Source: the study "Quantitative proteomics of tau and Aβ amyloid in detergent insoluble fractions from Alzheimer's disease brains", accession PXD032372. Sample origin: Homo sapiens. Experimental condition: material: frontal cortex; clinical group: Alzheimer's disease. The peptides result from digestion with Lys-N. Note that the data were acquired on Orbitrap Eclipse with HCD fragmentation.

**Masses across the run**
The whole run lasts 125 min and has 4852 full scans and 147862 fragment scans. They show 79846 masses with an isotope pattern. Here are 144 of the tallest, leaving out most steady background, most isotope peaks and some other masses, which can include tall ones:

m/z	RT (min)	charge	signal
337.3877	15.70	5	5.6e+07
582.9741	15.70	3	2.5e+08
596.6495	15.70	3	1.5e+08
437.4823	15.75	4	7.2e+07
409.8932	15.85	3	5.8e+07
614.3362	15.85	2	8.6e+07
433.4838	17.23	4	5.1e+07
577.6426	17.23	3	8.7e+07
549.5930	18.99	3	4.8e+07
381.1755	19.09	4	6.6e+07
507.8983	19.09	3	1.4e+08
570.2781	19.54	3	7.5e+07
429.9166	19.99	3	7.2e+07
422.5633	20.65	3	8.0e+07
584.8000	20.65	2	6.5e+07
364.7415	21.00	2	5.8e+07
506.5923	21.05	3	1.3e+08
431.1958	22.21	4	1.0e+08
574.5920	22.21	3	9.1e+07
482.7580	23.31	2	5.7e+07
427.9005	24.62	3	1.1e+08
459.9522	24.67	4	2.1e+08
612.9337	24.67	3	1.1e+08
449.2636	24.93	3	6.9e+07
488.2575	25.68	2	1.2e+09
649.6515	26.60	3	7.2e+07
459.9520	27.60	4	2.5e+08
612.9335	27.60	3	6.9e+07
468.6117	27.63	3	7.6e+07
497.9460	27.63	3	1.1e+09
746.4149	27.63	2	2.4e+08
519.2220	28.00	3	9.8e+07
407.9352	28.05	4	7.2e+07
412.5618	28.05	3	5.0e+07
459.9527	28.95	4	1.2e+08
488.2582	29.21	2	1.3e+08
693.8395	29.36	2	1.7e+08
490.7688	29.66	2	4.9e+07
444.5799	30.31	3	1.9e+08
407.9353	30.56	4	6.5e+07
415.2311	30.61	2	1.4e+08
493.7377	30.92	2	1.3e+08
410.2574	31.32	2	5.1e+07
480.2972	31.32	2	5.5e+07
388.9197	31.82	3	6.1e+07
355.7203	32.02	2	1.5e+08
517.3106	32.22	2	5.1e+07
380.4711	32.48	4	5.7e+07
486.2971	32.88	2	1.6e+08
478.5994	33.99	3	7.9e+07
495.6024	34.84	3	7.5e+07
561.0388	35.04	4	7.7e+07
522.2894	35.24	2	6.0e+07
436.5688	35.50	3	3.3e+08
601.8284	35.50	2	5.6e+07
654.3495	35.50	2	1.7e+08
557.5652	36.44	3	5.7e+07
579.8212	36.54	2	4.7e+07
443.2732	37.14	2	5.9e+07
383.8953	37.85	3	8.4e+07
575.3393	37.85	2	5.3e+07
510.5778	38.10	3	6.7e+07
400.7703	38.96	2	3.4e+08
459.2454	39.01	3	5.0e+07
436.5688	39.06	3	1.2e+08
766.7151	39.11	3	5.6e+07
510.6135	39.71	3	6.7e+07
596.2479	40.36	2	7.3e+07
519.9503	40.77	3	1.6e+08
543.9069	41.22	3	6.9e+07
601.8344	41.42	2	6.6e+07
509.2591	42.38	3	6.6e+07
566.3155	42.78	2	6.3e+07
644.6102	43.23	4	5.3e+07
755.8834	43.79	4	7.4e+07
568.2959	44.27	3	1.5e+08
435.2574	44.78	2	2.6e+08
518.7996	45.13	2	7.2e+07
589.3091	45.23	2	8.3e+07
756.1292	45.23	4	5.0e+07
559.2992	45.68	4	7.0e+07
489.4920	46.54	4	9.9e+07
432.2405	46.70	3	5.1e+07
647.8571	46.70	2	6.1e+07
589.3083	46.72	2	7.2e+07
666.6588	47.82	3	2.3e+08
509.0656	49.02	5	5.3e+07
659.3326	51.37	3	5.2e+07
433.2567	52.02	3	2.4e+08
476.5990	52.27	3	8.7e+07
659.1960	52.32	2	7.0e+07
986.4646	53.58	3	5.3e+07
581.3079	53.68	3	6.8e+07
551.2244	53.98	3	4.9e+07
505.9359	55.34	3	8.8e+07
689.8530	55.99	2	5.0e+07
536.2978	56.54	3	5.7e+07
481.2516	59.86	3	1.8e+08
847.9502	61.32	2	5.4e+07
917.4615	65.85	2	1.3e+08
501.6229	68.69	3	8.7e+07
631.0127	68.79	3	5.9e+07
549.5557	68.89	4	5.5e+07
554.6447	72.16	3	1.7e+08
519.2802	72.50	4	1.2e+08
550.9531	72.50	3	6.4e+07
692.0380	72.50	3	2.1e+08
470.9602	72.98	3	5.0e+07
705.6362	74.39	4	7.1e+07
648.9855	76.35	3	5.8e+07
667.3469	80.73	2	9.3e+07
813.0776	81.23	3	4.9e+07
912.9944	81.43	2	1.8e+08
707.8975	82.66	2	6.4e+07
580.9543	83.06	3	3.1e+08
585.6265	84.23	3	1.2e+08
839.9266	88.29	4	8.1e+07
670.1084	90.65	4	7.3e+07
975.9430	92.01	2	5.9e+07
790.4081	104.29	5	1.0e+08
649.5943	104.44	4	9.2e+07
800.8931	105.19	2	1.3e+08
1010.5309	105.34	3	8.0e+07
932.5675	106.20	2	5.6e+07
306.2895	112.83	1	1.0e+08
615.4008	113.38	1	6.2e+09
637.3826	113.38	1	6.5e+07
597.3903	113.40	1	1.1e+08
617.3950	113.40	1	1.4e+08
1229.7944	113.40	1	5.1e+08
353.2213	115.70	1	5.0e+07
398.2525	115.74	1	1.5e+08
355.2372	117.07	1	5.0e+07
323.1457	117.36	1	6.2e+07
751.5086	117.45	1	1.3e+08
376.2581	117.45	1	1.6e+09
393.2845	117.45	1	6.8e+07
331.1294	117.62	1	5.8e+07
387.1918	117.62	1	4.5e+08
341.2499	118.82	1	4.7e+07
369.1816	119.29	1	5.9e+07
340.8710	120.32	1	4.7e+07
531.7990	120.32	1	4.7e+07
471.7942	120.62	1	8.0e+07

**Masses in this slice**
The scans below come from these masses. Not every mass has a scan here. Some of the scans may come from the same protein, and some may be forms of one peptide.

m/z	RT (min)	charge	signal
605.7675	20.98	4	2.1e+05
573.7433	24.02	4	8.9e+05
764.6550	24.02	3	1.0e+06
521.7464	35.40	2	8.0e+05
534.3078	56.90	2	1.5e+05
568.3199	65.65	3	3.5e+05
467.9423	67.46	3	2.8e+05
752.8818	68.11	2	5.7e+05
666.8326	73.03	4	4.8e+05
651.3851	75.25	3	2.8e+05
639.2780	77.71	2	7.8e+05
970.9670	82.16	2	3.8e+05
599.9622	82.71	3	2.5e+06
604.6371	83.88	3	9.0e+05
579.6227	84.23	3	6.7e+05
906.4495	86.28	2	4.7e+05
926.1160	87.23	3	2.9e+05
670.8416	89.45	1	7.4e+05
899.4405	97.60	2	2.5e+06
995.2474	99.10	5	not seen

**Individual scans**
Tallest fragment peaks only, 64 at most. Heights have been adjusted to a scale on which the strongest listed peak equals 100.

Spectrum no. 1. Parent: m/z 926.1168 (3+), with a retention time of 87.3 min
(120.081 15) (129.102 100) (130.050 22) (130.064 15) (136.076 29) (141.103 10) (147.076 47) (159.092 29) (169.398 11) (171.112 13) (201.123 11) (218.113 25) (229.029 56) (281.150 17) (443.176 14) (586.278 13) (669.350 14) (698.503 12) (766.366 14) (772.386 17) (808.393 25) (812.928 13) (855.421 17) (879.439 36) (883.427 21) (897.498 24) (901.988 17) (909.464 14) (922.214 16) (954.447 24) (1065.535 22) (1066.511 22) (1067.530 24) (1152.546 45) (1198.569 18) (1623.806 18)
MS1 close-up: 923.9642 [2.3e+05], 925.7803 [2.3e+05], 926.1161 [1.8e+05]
Best hit: KGSIYC(cam)VAWSPC(cam)GQLLATGSNDKYV with an M+2 precursor
Posterior probability: 90%
Close rivals: none in contention
From: WD repeat-containing protein 47 (WDR47, O94967)
Peak annotations: 136.08 [imm. Y]; 159.09 [imm. W]; 281.15 [y2]; 808.39 [b7]; 855.42 [y16++]; 879.44 [b8]; 883.43 [y8]; 954.45 [y9]; 1065.54 [b9]; 1067.53 [y10]; 1152.55 [b10]

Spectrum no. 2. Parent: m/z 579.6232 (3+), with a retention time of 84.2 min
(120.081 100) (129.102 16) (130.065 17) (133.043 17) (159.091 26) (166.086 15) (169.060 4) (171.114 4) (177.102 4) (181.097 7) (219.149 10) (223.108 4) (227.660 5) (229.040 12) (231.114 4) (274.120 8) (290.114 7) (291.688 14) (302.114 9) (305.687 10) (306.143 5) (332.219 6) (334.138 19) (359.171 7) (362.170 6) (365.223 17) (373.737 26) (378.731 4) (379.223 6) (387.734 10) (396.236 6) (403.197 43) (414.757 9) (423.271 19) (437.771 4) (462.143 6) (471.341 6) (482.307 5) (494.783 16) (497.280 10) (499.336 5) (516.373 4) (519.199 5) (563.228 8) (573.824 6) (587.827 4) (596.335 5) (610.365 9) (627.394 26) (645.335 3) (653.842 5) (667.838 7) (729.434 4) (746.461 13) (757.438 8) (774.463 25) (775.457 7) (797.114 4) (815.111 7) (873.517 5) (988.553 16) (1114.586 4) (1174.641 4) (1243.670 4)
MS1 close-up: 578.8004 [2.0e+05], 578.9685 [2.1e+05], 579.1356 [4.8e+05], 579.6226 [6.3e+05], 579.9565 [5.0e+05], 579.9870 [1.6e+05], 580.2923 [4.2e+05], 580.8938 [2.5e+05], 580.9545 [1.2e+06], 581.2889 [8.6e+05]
Best hit: KRTIQFVDWC(cam)PT(-h2o)GF
Posterior probability: 90%
Close rivals: none in contention
From: Tubulin alpha-1A chain (TUBA1A, Q71U36) (or a close relative)
Peak annotations: 120.08 [imm. F]; 133.04 [imm. C(cam)]; 159.09 [imm. W]; 166.09 [y1]; 181.10 [int. PT(-h2o)]; 223.11 [y2]; 274.12 [int. DW-CO]; 302.11 [int. DW]; 305.69 [b5-NH3++]; 306.14 [y3]; 362.17 [int. FVD]; 378.73 [b6-H2O++]; 379.22 [b6-NH3++]; 387.73 [b6++]; 403.20 [y4]; 462.14 [int. DWC(cam)]; 471.34 [a4]; 482.31 [b4-NH3]; 494.78 [b8++]; 499.34 [b4]; 563.23 [y5]; 587.83 [b9++]; 610.37 [b5-NH3]; 627.39 [b5]; 667.84 [b10++]; 757.44 [b6-NH3]; 774.46 [b6]; 988.55 [b8]; 1174.64 [b9]

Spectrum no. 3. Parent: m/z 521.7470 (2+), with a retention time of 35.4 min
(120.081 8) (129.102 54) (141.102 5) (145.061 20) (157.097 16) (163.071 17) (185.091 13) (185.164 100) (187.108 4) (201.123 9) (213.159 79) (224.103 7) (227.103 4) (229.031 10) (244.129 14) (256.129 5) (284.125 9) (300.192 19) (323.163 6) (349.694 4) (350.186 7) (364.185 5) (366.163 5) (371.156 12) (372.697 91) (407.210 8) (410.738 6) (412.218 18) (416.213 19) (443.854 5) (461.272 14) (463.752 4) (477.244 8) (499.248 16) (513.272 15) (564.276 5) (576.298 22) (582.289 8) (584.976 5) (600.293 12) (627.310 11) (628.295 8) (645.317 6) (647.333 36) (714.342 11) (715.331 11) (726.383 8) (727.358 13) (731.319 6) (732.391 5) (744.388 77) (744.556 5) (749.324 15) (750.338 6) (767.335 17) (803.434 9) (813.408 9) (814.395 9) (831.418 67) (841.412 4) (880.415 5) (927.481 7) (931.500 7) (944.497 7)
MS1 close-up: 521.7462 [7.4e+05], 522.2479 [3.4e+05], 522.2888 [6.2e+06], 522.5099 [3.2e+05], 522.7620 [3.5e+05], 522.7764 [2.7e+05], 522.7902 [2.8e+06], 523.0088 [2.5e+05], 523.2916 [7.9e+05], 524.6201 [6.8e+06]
Best hit: no confident match
Several fragments fit a peptide of similar m/z: VLSPADKTNV [z=2] - 213.16 [b2]; 300.19 [b3]; 461.27 [y4]; 576.30 [y5]; 647.33 [y6]; 744.39 [y7]; 831.42 [y8]

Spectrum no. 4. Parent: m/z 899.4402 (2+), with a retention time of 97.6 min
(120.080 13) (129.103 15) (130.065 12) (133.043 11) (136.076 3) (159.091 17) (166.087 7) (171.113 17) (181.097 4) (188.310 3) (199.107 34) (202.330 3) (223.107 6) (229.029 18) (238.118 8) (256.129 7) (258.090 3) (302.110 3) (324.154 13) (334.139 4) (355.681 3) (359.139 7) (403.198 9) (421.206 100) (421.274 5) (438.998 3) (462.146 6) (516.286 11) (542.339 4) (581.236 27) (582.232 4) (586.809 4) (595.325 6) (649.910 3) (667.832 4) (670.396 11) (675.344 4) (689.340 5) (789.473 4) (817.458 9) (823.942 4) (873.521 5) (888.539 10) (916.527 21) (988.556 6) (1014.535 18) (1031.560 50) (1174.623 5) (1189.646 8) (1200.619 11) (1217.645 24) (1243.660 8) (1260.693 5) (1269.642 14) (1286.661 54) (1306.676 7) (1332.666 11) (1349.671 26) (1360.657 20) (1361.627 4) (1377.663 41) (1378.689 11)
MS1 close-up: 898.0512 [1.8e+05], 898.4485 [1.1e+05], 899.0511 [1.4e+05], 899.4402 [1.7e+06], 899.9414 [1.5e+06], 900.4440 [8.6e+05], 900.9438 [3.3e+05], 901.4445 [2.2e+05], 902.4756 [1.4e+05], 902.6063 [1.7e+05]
Best hit: (carb)-KRTIQFVDWC(cam)PTGF
Posterior probability: 40%
Close rivals: K(carb)RTIQFVDWC(cam)PTGF (10%)
From: Tubulin alpha-1A chain (TUBA1A, Q71U36) (or a close relative), if the peptide is right
Peak annotations (top candidate): 120.08 [imm. F]; 133.04 [imm. C(cam)]; 159.09 [imm. W]; 166.09 [y1]; 171.11 [int. PT-CO]; 181.10 [int. PT-H2O]; 199.11 [int. PT]; 223.11 [y2]; 238.12 [int. PTG-H2O]; 256.13 [int. PTG]; 258.09 [int. C(cam)P]; 302.11 [int. DW]; 324.15 [y3]; 359.14 [int. C(cam)PT]; 403.20 [y4-H2O]; 421.21 [y4]; 462.15 [int. DWC(cam)]; 516.29 [b8++]; 542.34 [b4]; 581.24 [y5]; 670.40 [b5]; 689.34 [b10++]; 789.47 [a6]; 817.46 [b6]; 888.54 [a7]; 916.53 [b7]; 1014.54 [b8-NH3]; 1031.56 [b8]; 1189.65 [a9]; 1200.62 [b9-NH3]; 1217.65 [b9]; 1349.67 [a10]; 1360.66 [b10-NH3]; 1377.66 [b10]

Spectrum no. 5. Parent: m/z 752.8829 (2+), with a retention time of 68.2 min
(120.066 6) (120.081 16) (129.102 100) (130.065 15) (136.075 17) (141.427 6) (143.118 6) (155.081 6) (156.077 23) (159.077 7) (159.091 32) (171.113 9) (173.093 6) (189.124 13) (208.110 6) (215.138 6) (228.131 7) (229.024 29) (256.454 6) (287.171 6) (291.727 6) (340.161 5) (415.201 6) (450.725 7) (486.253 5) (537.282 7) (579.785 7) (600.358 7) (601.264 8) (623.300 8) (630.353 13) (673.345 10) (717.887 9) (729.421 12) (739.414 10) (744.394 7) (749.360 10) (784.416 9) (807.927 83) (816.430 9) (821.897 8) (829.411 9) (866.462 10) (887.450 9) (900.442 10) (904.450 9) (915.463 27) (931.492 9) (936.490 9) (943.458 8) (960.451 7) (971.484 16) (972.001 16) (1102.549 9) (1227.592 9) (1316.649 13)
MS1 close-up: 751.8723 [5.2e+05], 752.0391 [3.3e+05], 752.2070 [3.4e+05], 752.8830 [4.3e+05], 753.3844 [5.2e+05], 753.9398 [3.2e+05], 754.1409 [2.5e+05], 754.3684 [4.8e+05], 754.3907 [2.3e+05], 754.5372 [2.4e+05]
Best hit: KVC(cam)IVGSGNWGSAVA
Posterior probability: 90%
Close rivals: none in contention
From: Glycerol-3-phosphate dehydrogenase 1-like protein (GPD1L, Q8N335)
Peak annotations: 159.09 [imm. W]; 171.11 [y2-H2O]; 189.12 [y2]; 579.79 [b11++]; 600.36 [b5]; 623.30 [b12++]; 744.39 [b7]; 784.42 [b8-NH3]; 915.46 [b9]; 1227.59 [b12-H2O]; 1316.65 [b13]

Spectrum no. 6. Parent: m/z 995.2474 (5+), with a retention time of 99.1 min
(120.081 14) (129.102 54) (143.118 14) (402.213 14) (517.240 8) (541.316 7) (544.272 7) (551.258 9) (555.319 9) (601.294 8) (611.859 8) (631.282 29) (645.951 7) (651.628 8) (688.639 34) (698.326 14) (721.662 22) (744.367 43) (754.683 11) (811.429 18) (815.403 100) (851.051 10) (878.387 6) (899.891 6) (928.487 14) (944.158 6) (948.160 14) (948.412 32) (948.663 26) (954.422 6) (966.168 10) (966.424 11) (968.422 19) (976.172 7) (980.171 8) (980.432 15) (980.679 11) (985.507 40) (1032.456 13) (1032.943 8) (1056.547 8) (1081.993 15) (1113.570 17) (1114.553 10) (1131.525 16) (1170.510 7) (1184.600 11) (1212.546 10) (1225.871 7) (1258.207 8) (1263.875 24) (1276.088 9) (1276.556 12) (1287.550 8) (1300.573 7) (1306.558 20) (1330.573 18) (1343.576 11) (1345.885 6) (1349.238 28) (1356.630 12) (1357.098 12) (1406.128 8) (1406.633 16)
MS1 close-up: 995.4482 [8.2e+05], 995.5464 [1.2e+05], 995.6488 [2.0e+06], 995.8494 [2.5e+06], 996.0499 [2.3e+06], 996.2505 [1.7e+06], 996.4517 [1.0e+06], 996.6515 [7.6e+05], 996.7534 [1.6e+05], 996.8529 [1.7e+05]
Best hit: no reliable match

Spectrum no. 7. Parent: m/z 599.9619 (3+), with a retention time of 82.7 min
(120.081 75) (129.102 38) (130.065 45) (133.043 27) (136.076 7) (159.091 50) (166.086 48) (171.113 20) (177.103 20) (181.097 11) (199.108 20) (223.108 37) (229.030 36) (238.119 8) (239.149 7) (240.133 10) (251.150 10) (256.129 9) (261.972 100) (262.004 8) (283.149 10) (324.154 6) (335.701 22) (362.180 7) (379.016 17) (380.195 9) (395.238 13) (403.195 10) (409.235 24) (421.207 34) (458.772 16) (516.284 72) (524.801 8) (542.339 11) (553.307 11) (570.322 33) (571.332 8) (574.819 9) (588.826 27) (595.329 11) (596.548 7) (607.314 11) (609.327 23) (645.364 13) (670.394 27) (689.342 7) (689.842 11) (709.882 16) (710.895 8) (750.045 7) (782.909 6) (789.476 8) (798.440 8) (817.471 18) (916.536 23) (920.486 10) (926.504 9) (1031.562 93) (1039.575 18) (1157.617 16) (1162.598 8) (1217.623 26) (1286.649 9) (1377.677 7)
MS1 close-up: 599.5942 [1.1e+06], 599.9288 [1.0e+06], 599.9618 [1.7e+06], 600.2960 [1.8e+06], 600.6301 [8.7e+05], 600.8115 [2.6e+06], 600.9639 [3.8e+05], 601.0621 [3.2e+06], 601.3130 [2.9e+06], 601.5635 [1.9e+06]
Best hit: not identified

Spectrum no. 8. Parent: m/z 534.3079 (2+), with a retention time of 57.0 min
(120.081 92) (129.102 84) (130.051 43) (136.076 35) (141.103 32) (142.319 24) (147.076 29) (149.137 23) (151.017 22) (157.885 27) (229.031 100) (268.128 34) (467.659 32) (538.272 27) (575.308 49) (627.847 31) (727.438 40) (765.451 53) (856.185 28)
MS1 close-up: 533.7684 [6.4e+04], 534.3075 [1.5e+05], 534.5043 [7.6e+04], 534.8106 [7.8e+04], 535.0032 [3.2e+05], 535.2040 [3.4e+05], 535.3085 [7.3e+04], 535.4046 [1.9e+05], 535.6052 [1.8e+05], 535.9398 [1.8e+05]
Best hit: no peptide assigned

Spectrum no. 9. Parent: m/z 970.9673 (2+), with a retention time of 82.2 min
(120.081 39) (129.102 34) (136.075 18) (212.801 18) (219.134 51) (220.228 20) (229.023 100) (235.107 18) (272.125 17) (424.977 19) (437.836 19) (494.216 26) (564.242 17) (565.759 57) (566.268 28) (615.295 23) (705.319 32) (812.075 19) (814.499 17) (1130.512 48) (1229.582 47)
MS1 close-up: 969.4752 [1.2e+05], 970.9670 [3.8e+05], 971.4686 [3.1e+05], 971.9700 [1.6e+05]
Best hit: KLC(cam)SESPDNVVSTTGFSI
Posterior probability: 60%
Close rivals: none in contention
From: ADP-ribosylation factor-like protein 15 (ARL15, Q9NXU5), if the peptide is right
Peak annotations: 120.08 [imm. F]; 219.13 [y2]; 235.11 [int. FS]; 565.76 [b10++]; 615.30 [b11++]; 705.32 [b6]; 1130.51 [b10]; 1229.58 [b11]

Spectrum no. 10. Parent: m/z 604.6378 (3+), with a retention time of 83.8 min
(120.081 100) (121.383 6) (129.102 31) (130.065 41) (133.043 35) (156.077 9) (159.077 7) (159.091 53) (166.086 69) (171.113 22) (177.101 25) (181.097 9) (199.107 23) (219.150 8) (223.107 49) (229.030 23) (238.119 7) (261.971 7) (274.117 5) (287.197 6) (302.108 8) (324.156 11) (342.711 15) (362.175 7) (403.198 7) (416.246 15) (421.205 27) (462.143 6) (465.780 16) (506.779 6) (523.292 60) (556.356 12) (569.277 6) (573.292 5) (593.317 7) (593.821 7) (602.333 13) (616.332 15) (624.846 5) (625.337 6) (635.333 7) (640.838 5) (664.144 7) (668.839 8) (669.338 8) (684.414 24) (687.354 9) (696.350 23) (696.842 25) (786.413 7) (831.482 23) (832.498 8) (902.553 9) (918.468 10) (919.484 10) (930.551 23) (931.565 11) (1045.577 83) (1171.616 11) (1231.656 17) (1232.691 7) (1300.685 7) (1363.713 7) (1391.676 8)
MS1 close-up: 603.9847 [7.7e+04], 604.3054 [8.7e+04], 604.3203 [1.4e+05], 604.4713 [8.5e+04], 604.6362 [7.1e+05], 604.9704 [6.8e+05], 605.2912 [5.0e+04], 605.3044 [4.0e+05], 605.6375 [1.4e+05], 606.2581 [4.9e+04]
Best hit: unassigned

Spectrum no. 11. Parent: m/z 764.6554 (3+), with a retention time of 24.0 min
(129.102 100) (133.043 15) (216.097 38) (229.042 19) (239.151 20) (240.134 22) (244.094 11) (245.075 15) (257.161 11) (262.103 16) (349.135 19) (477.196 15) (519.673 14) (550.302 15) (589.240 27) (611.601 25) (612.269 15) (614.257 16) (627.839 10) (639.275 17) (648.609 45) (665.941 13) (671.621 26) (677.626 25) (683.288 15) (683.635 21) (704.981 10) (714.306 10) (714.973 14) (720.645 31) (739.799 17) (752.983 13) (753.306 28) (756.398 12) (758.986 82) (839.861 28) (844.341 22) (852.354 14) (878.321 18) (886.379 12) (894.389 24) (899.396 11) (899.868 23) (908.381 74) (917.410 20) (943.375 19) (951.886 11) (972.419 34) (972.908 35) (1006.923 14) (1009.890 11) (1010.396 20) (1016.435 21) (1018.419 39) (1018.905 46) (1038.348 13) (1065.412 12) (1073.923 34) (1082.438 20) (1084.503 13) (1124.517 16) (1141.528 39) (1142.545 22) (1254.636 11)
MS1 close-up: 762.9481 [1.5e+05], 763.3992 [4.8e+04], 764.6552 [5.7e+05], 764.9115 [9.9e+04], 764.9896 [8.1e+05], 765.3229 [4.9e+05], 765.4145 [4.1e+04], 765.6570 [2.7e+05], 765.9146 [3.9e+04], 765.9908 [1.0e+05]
Best hit: KQGC(cam)DC(cam)EC(cam)LGGGRISHQSQD
Posterior probability: 99%
Close rivals: none in contention
From: 14 kDa phosphohistidine phosphatase (PHPT1, Q9NRX4)
Peak annotations: 133.04 [imm. C(cam)]; 216.10 [int. QS]; 239.15 [b2-H2O]; 240.13 [b2-NH3]; 244.09 [y2-H2O]; 245.08 [y2-NH3]; 257.16 [b2]; 262.10 [y2]; 349.14 [y3]; 477.20 [y4]; 519.67 [b8++]; 589.24 [b5]; 614.26 [y5]; 683.29 [y6-H2O]; 739.80 [b13++]; 758.99 [precursor-NH3+++]; 839.86 [b15++]; 852.35 [y15++]; 878.32 [b7]; 899.40 [b16-H2O++]; 899.87 [b16-NH3++]; 908.38 [b16++]; 972.42 [b17++]; 1006.92 [b18-H2O++]; 1009.89 [y18-NH3++]; 1010.40 [y18-NH3++ iso1]; 1018.42 [y18++]; 1038.35 [b8]; 1073.92 [y19-NH3++]; 1082.44 [y19++]; 1084.50 [y10]; 1124.52 [y11-NH3]; 1141.53 [y11]; 1254.64 [y12]

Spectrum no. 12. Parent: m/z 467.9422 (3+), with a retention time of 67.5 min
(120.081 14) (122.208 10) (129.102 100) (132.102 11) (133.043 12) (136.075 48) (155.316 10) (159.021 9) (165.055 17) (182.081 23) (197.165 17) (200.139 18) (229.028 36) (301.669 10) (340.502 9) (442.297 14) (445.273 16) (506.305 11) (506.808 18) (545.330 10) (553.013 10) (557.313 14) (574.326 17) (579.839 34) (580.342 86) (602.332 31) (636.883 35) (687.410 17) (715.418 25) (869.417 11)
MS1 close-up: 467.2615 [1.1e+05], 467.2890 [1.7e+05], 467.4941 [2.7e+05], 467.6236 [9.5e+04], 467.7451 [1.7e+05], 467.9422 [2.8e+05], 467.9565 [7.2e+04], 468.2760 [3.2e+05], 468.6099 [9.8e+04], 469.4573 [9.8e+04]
Best hit: KLTVC(cam)ILEAKNL
Posterior probability: 99%
Close rivals: none in contention
From: Synaptotagmin-2 (SYT2, Q8N9I0)
Peak annotations: 132.10 [y1]; 133.04 [imm. C(cam)]; 301.67 [b5++]; 442.30 [b4]; 445.27 [y4]; 574.33 [y5]; 602.33 [b5]; 687.41 [y6]; 715.42 [b6]

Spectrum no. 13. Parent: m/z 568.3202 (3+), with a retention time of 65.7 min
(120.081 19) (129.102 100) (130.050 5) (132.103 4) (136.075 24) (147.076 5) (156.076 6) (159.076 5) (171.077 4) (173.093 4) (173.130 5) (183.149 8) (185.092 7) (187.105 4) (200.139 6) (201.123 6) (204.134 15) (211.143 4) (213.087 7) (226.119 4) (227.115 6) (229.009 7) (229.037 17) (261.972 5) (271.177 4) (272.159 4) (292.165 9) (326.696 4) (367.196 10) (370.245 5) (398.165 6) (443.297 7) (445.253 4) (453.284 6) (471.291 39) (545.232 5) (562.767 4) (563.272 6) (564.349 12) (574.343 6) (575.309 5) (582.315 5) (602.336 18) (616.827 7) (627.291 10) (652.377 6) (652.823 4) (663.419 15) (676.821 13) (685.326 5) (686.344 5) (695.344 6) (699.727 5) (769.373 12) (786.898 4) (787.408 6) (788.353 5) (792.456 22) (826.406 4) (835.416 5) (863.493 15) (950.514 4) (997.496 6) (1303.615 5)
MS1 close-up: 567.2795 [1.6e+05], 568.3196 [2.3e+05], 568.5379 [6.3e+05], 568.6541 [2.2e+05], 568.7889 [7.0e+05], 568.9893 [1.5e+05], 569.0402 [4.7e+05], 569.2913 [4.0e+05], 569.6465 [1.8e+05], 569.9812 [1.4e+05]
Best hit: KLQGPQTSAEVYRIL
Posterior probability: 99%
Close rivals: none in contention
From: Glycerol-3-phosphate dehydrogenase 1-like protein (GPD1L, Q8N335)
Peak annotations: 132.10 [y1]; 136.08 [imm. Y]; 326.70 [b6++]; 370.25 [b3]; 564.35 [y4]; 652.38 [b6]; 663.42 [y5]; 792.46 [y6]; 863.49 [y7]; 950.51 [y8]
Probable second peptide in the scan: KATAVMPDGQFKDISLSDYKG [z=4] - 200.14 [b2]; 204.13 [y2]; 367.20 [y3]; 471.29 [b5]; 602.34 [b6]; 769.37 [y7]

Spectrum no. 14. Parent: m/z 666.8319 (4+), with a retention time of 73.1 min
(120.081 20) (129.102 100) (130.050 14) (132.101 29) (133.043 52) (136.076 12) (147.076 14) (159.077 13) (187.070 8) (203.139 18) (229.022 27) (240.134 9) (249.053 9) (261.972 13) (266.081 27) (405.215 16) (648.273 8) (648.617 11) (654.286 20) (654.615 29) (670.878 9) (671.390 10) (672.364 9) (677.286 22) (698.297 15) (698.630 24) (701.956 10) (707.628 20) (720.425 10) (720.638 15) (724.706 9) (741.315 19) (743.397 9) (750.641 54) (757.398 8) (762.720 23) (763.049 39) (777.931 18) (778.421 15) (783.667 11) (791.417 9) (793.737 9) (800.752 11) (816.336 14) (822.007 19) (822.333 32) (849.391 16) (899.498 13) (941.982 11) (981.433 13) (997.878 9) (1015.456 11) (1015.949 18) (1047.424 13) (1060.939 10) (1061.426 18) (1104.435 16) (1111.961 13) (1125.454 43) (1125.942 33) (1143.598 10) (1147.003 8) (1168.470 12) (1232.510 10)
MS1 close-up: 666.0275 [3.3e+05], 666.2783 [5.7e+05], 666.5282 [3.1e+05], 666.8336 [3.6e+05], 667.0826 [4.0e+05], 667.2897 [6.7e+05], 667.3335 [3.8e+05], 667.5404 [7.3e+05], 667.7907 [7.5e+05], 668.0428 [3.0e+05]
Best hit: KEFPGLAGVKIAEVDC(cam)TAERNIC(cam)S
Posterior probability: 90%
Close rivals: none in contention
From: Thioredoxin domain-containing protein 5 (TXNDC5, Q8NBS9)
Peak annotations: 120.08 [imm. F]; 133.04 [imm. C(cam)]; 240.13 [b2-H2O]; 266.08 [y2]; 405.22 [b3]; 670.88 [b13++]; 672.36 [b6]; 720.43 [b14++]; 724.71 [b20+++]; 743.40 [b7]; 762.72 [b21+++]; 763.05 [b21+++ iso1]; 777.93 [b15++]; 849.39 [y7]; 899.50 [b9]; 1143.60 [b21++]

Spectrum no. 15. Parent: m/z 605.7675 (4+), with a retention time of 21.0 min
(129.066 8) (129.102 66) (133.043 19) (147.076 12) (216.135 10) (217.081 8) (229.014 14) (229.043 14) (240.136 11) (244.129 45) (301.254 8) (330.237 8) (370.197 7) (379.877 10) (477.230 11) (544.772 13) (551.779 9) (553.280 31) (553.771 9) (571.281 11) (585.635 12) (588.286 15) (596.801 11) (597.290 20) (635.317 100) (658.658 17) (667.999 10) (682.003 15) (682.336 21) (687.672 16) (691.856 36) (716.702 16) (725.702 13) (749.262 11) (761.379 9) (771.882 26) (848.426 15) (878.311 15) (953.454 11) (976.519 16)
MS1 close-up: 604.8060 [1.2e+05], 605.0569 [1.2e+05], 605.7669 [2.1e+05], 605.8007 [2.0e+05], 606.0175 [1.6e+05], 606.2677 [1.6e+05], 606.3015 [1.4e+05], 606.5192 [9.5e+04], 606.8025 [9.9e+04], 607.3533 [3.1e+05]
Best hit: KQGC(cam)DC(cam)EC(cam)LGGGRISHQSQDK
Posterior probability: 90%
Close rivals: none in contention
From: 14 kDa phosphohistidine phosphatase (PHPT1, Q9NRX4)
Peak annotations: 129.10 [y1-H2O]; 133.04 [imm. C(cam)]; 240.14 [b2-NH3]; 244.13 [y2-H2O]; 477.23 [y4]; 635.32 [y12++]; 691.86 [y13++]; 749.26 [b6]; 771.88 [y14++]; 878.31 [b7]

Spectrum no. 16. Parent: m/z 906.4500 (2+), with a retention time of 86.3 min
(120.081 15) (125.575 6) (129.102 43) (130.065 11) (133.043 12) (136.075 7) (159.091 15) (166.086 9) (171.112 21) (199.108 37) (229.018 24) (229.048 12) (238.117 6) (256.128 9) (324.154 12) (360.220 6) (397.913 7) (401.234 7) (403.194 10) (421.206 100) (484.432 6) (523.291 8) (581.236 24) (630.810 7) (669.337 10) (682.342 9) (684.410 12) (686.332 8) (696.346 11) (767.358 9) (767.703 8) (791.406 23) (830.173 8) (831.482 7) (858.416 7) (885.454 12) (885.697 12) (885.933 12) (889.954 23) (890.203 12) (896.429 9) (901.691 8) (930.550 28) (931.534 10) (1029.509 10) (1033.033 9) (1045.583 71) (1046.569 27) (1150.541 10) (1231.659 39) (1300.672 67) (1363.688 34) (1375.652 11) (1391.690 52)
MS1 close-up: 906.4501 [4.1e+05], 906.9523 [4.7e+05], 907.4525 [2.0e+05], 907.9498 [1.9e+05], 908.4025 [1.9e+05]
Best hit: none found

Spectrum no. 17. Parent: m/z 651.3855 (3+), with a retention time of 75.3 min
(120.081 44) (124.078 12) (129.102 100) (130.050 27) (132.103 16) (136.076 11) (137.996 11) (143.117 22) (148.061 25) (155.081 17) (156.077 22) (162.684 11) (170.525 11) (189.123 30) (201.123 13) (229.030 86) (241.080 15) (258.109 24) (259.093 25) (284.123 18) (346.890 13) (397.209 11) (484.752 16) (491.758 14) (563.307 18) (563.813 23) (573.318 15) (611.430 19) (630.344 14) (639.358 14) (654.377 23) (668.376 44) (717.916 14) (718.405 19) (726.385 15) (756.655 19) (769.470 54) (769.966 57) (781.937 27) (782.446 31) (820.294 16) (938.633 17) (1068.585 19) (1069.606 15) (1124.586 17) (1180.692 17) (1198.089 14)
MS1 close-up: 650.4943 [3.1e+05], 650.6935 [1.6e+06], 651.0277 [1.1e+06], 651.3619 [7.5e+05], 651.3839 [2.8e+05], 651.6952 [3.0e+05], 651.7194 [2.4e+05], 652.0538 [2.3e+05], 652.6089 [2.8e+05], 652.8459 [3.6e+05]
Best hit: KKALGITLIKGIDEGPEGL
Posterior probability: 90%
Close rivals: none in contention
From: Glycerol-3-phosphate dehydrogenase 1-like protein (GPD1L, Q8N335)
Peak annotations: 129.10 [b2++]; 132.10 [y1]; 189.12 [y2]; 284.12 [int. EGP]; 397.21 [y4-H2O]; 611.43 [b6]; 769.47 [b15++]; 769.97 [b15++ iso1]; 938.63 [b9]

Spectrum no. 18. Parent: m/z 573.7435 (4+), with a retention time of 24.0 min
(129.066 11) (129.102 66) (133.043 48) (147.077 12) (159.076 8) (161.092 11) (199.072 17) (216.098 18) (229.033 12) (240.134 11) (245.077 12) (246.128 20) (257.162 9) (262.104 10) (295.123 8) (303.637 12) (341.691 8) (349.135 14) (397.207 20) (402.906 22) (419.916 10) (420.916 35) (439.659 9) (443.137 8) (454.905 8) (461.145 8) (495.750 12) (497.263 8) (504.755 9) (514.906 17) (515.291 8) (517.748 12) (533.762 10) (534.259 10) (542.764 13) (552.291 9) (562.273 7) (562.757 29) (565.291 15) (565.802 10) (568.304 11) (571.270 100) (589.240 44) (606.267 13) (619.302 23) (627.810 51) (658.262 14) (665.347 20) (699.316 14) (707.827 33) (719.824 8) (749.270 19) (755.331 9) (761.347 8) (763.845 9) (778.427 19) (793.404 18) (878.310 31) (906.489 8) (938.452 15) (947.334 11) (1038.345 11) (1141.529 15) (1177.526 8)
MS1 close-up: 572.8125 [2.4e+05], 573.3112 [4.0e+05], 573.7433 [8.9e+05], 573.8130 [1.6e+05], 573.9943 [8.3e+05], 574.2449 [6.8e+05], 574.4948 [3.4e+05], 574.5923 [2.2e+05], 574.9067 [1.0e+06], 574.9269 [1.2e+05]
The same neutral mass as scan 11, at another charge and at about the same time. The peaks in common include scan 11's b2, b5, b7, b8, y2, y3 and y11.
Best hit: KQGC(cam)DC(cam)EC(cam)LGGGRISHQSQD
Posterior probability: 90%
Close rivals: none in contention
From: 14 kDa phosphohistidine phosphatase (PHPT1, Q9NRX4)
Peak annotations: 133.04 [imm. C(cam)]; 216.10 [int. QS]; 240.13 [b2-NH3]; 245.08 [y2-NH3]; 257.16 [b2]; 262.10 [y2]; 295.12 [b5++]; 349.14 [y3]; 439.66 [b7++]; 461.15 [int. QGC(cam)D]; 542.76 [y10++]; 562.76 [y11-NH3++]; 571.27 [y11++]; 589.24 [b5]; 619.30 [y12-NH3++]; 627.81 [y12++]; 699.32 [y13-NH3++]; 707.83 [y13++]; 749.27 [b6]; 878.31 [b7]; 1038.35 [b8]; 1141.53 [y11]

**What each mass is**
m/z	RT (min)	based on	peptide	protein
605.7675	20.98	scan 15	KQGC(cam)DC(cam)EC(cam)LGGGRISHQSQDK	PHPT1
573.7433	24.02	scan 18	KQGC(cam)DC(cam)EC(cam)LGGGRISHQSQD	PHPT1
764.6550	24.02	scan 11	KQGC(cam)DC(cam)EC(cam)LGGGRISHQSQD	PHPT1
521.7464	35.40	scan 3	not assigned	-
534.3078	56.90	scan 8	not assigned	-
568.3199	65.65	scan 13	KLQGPQTSAEVYRIL	GPD1L
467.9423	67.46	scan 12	KLTVC(cam)ILEAKNL	SYT2
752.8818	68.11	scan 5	KVC(cam)IVGSGNWGSAVA	GPD1L
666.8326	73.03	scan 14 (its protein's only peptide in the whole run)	KEFPGLAGVKIAEVDC(cam)TAERNIC(cam)S	TXNDC5 (rests on one peptide)
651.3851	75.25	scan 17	KKALGITLIKGIDEGPEGL	GPD1L
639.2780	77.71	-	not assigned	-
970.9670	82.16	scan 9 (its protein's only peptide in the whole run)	KLC(cam)SESPDNVVSTTGFSI (uncertain)	ARL15, if the peptide is right (rests on one peptide)
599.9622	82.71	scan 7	not assigned	-
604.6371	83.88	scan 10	not assigned	-
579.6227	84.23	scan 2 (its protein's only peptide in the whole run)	KRTIQFVDWC(cam)PT(-h2o)GF	TUBA1A (or a close relative) (rests on one peptide)
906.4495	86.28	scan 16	not assigned	-
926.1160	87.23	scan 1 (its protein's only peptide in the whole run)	KGSIYC(cam)VAWSPC(cam)GQLLATGSNDKYV with an M+2 precursor	WDR47 (rests on one peptide)
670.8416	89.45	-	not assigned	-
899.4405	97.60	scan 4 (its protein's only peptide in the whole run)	(carb)-KRTIQFVDWC(cam)PTGF (only a guess)	TUBA1A (or a close relative), if the peptide is right (rests on one peptide)
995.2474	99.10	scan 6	not assigned	-

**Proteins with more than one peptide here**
- Scans 5, 13 and 17: 3 peptides of Glycerol-3-phosphate dehydrogenase 1-like protein (GPD1L, Q8N335). These scans cover residues 7-21, 113-131 and 298-312 of its 351 residues.
- Scans 11, 15 and 18: 2 peptides of 14 kDa phosphohistidine phosphatase (PHPT1, Q9NRX4). These scans cover residues 66-86 of its 125 residues.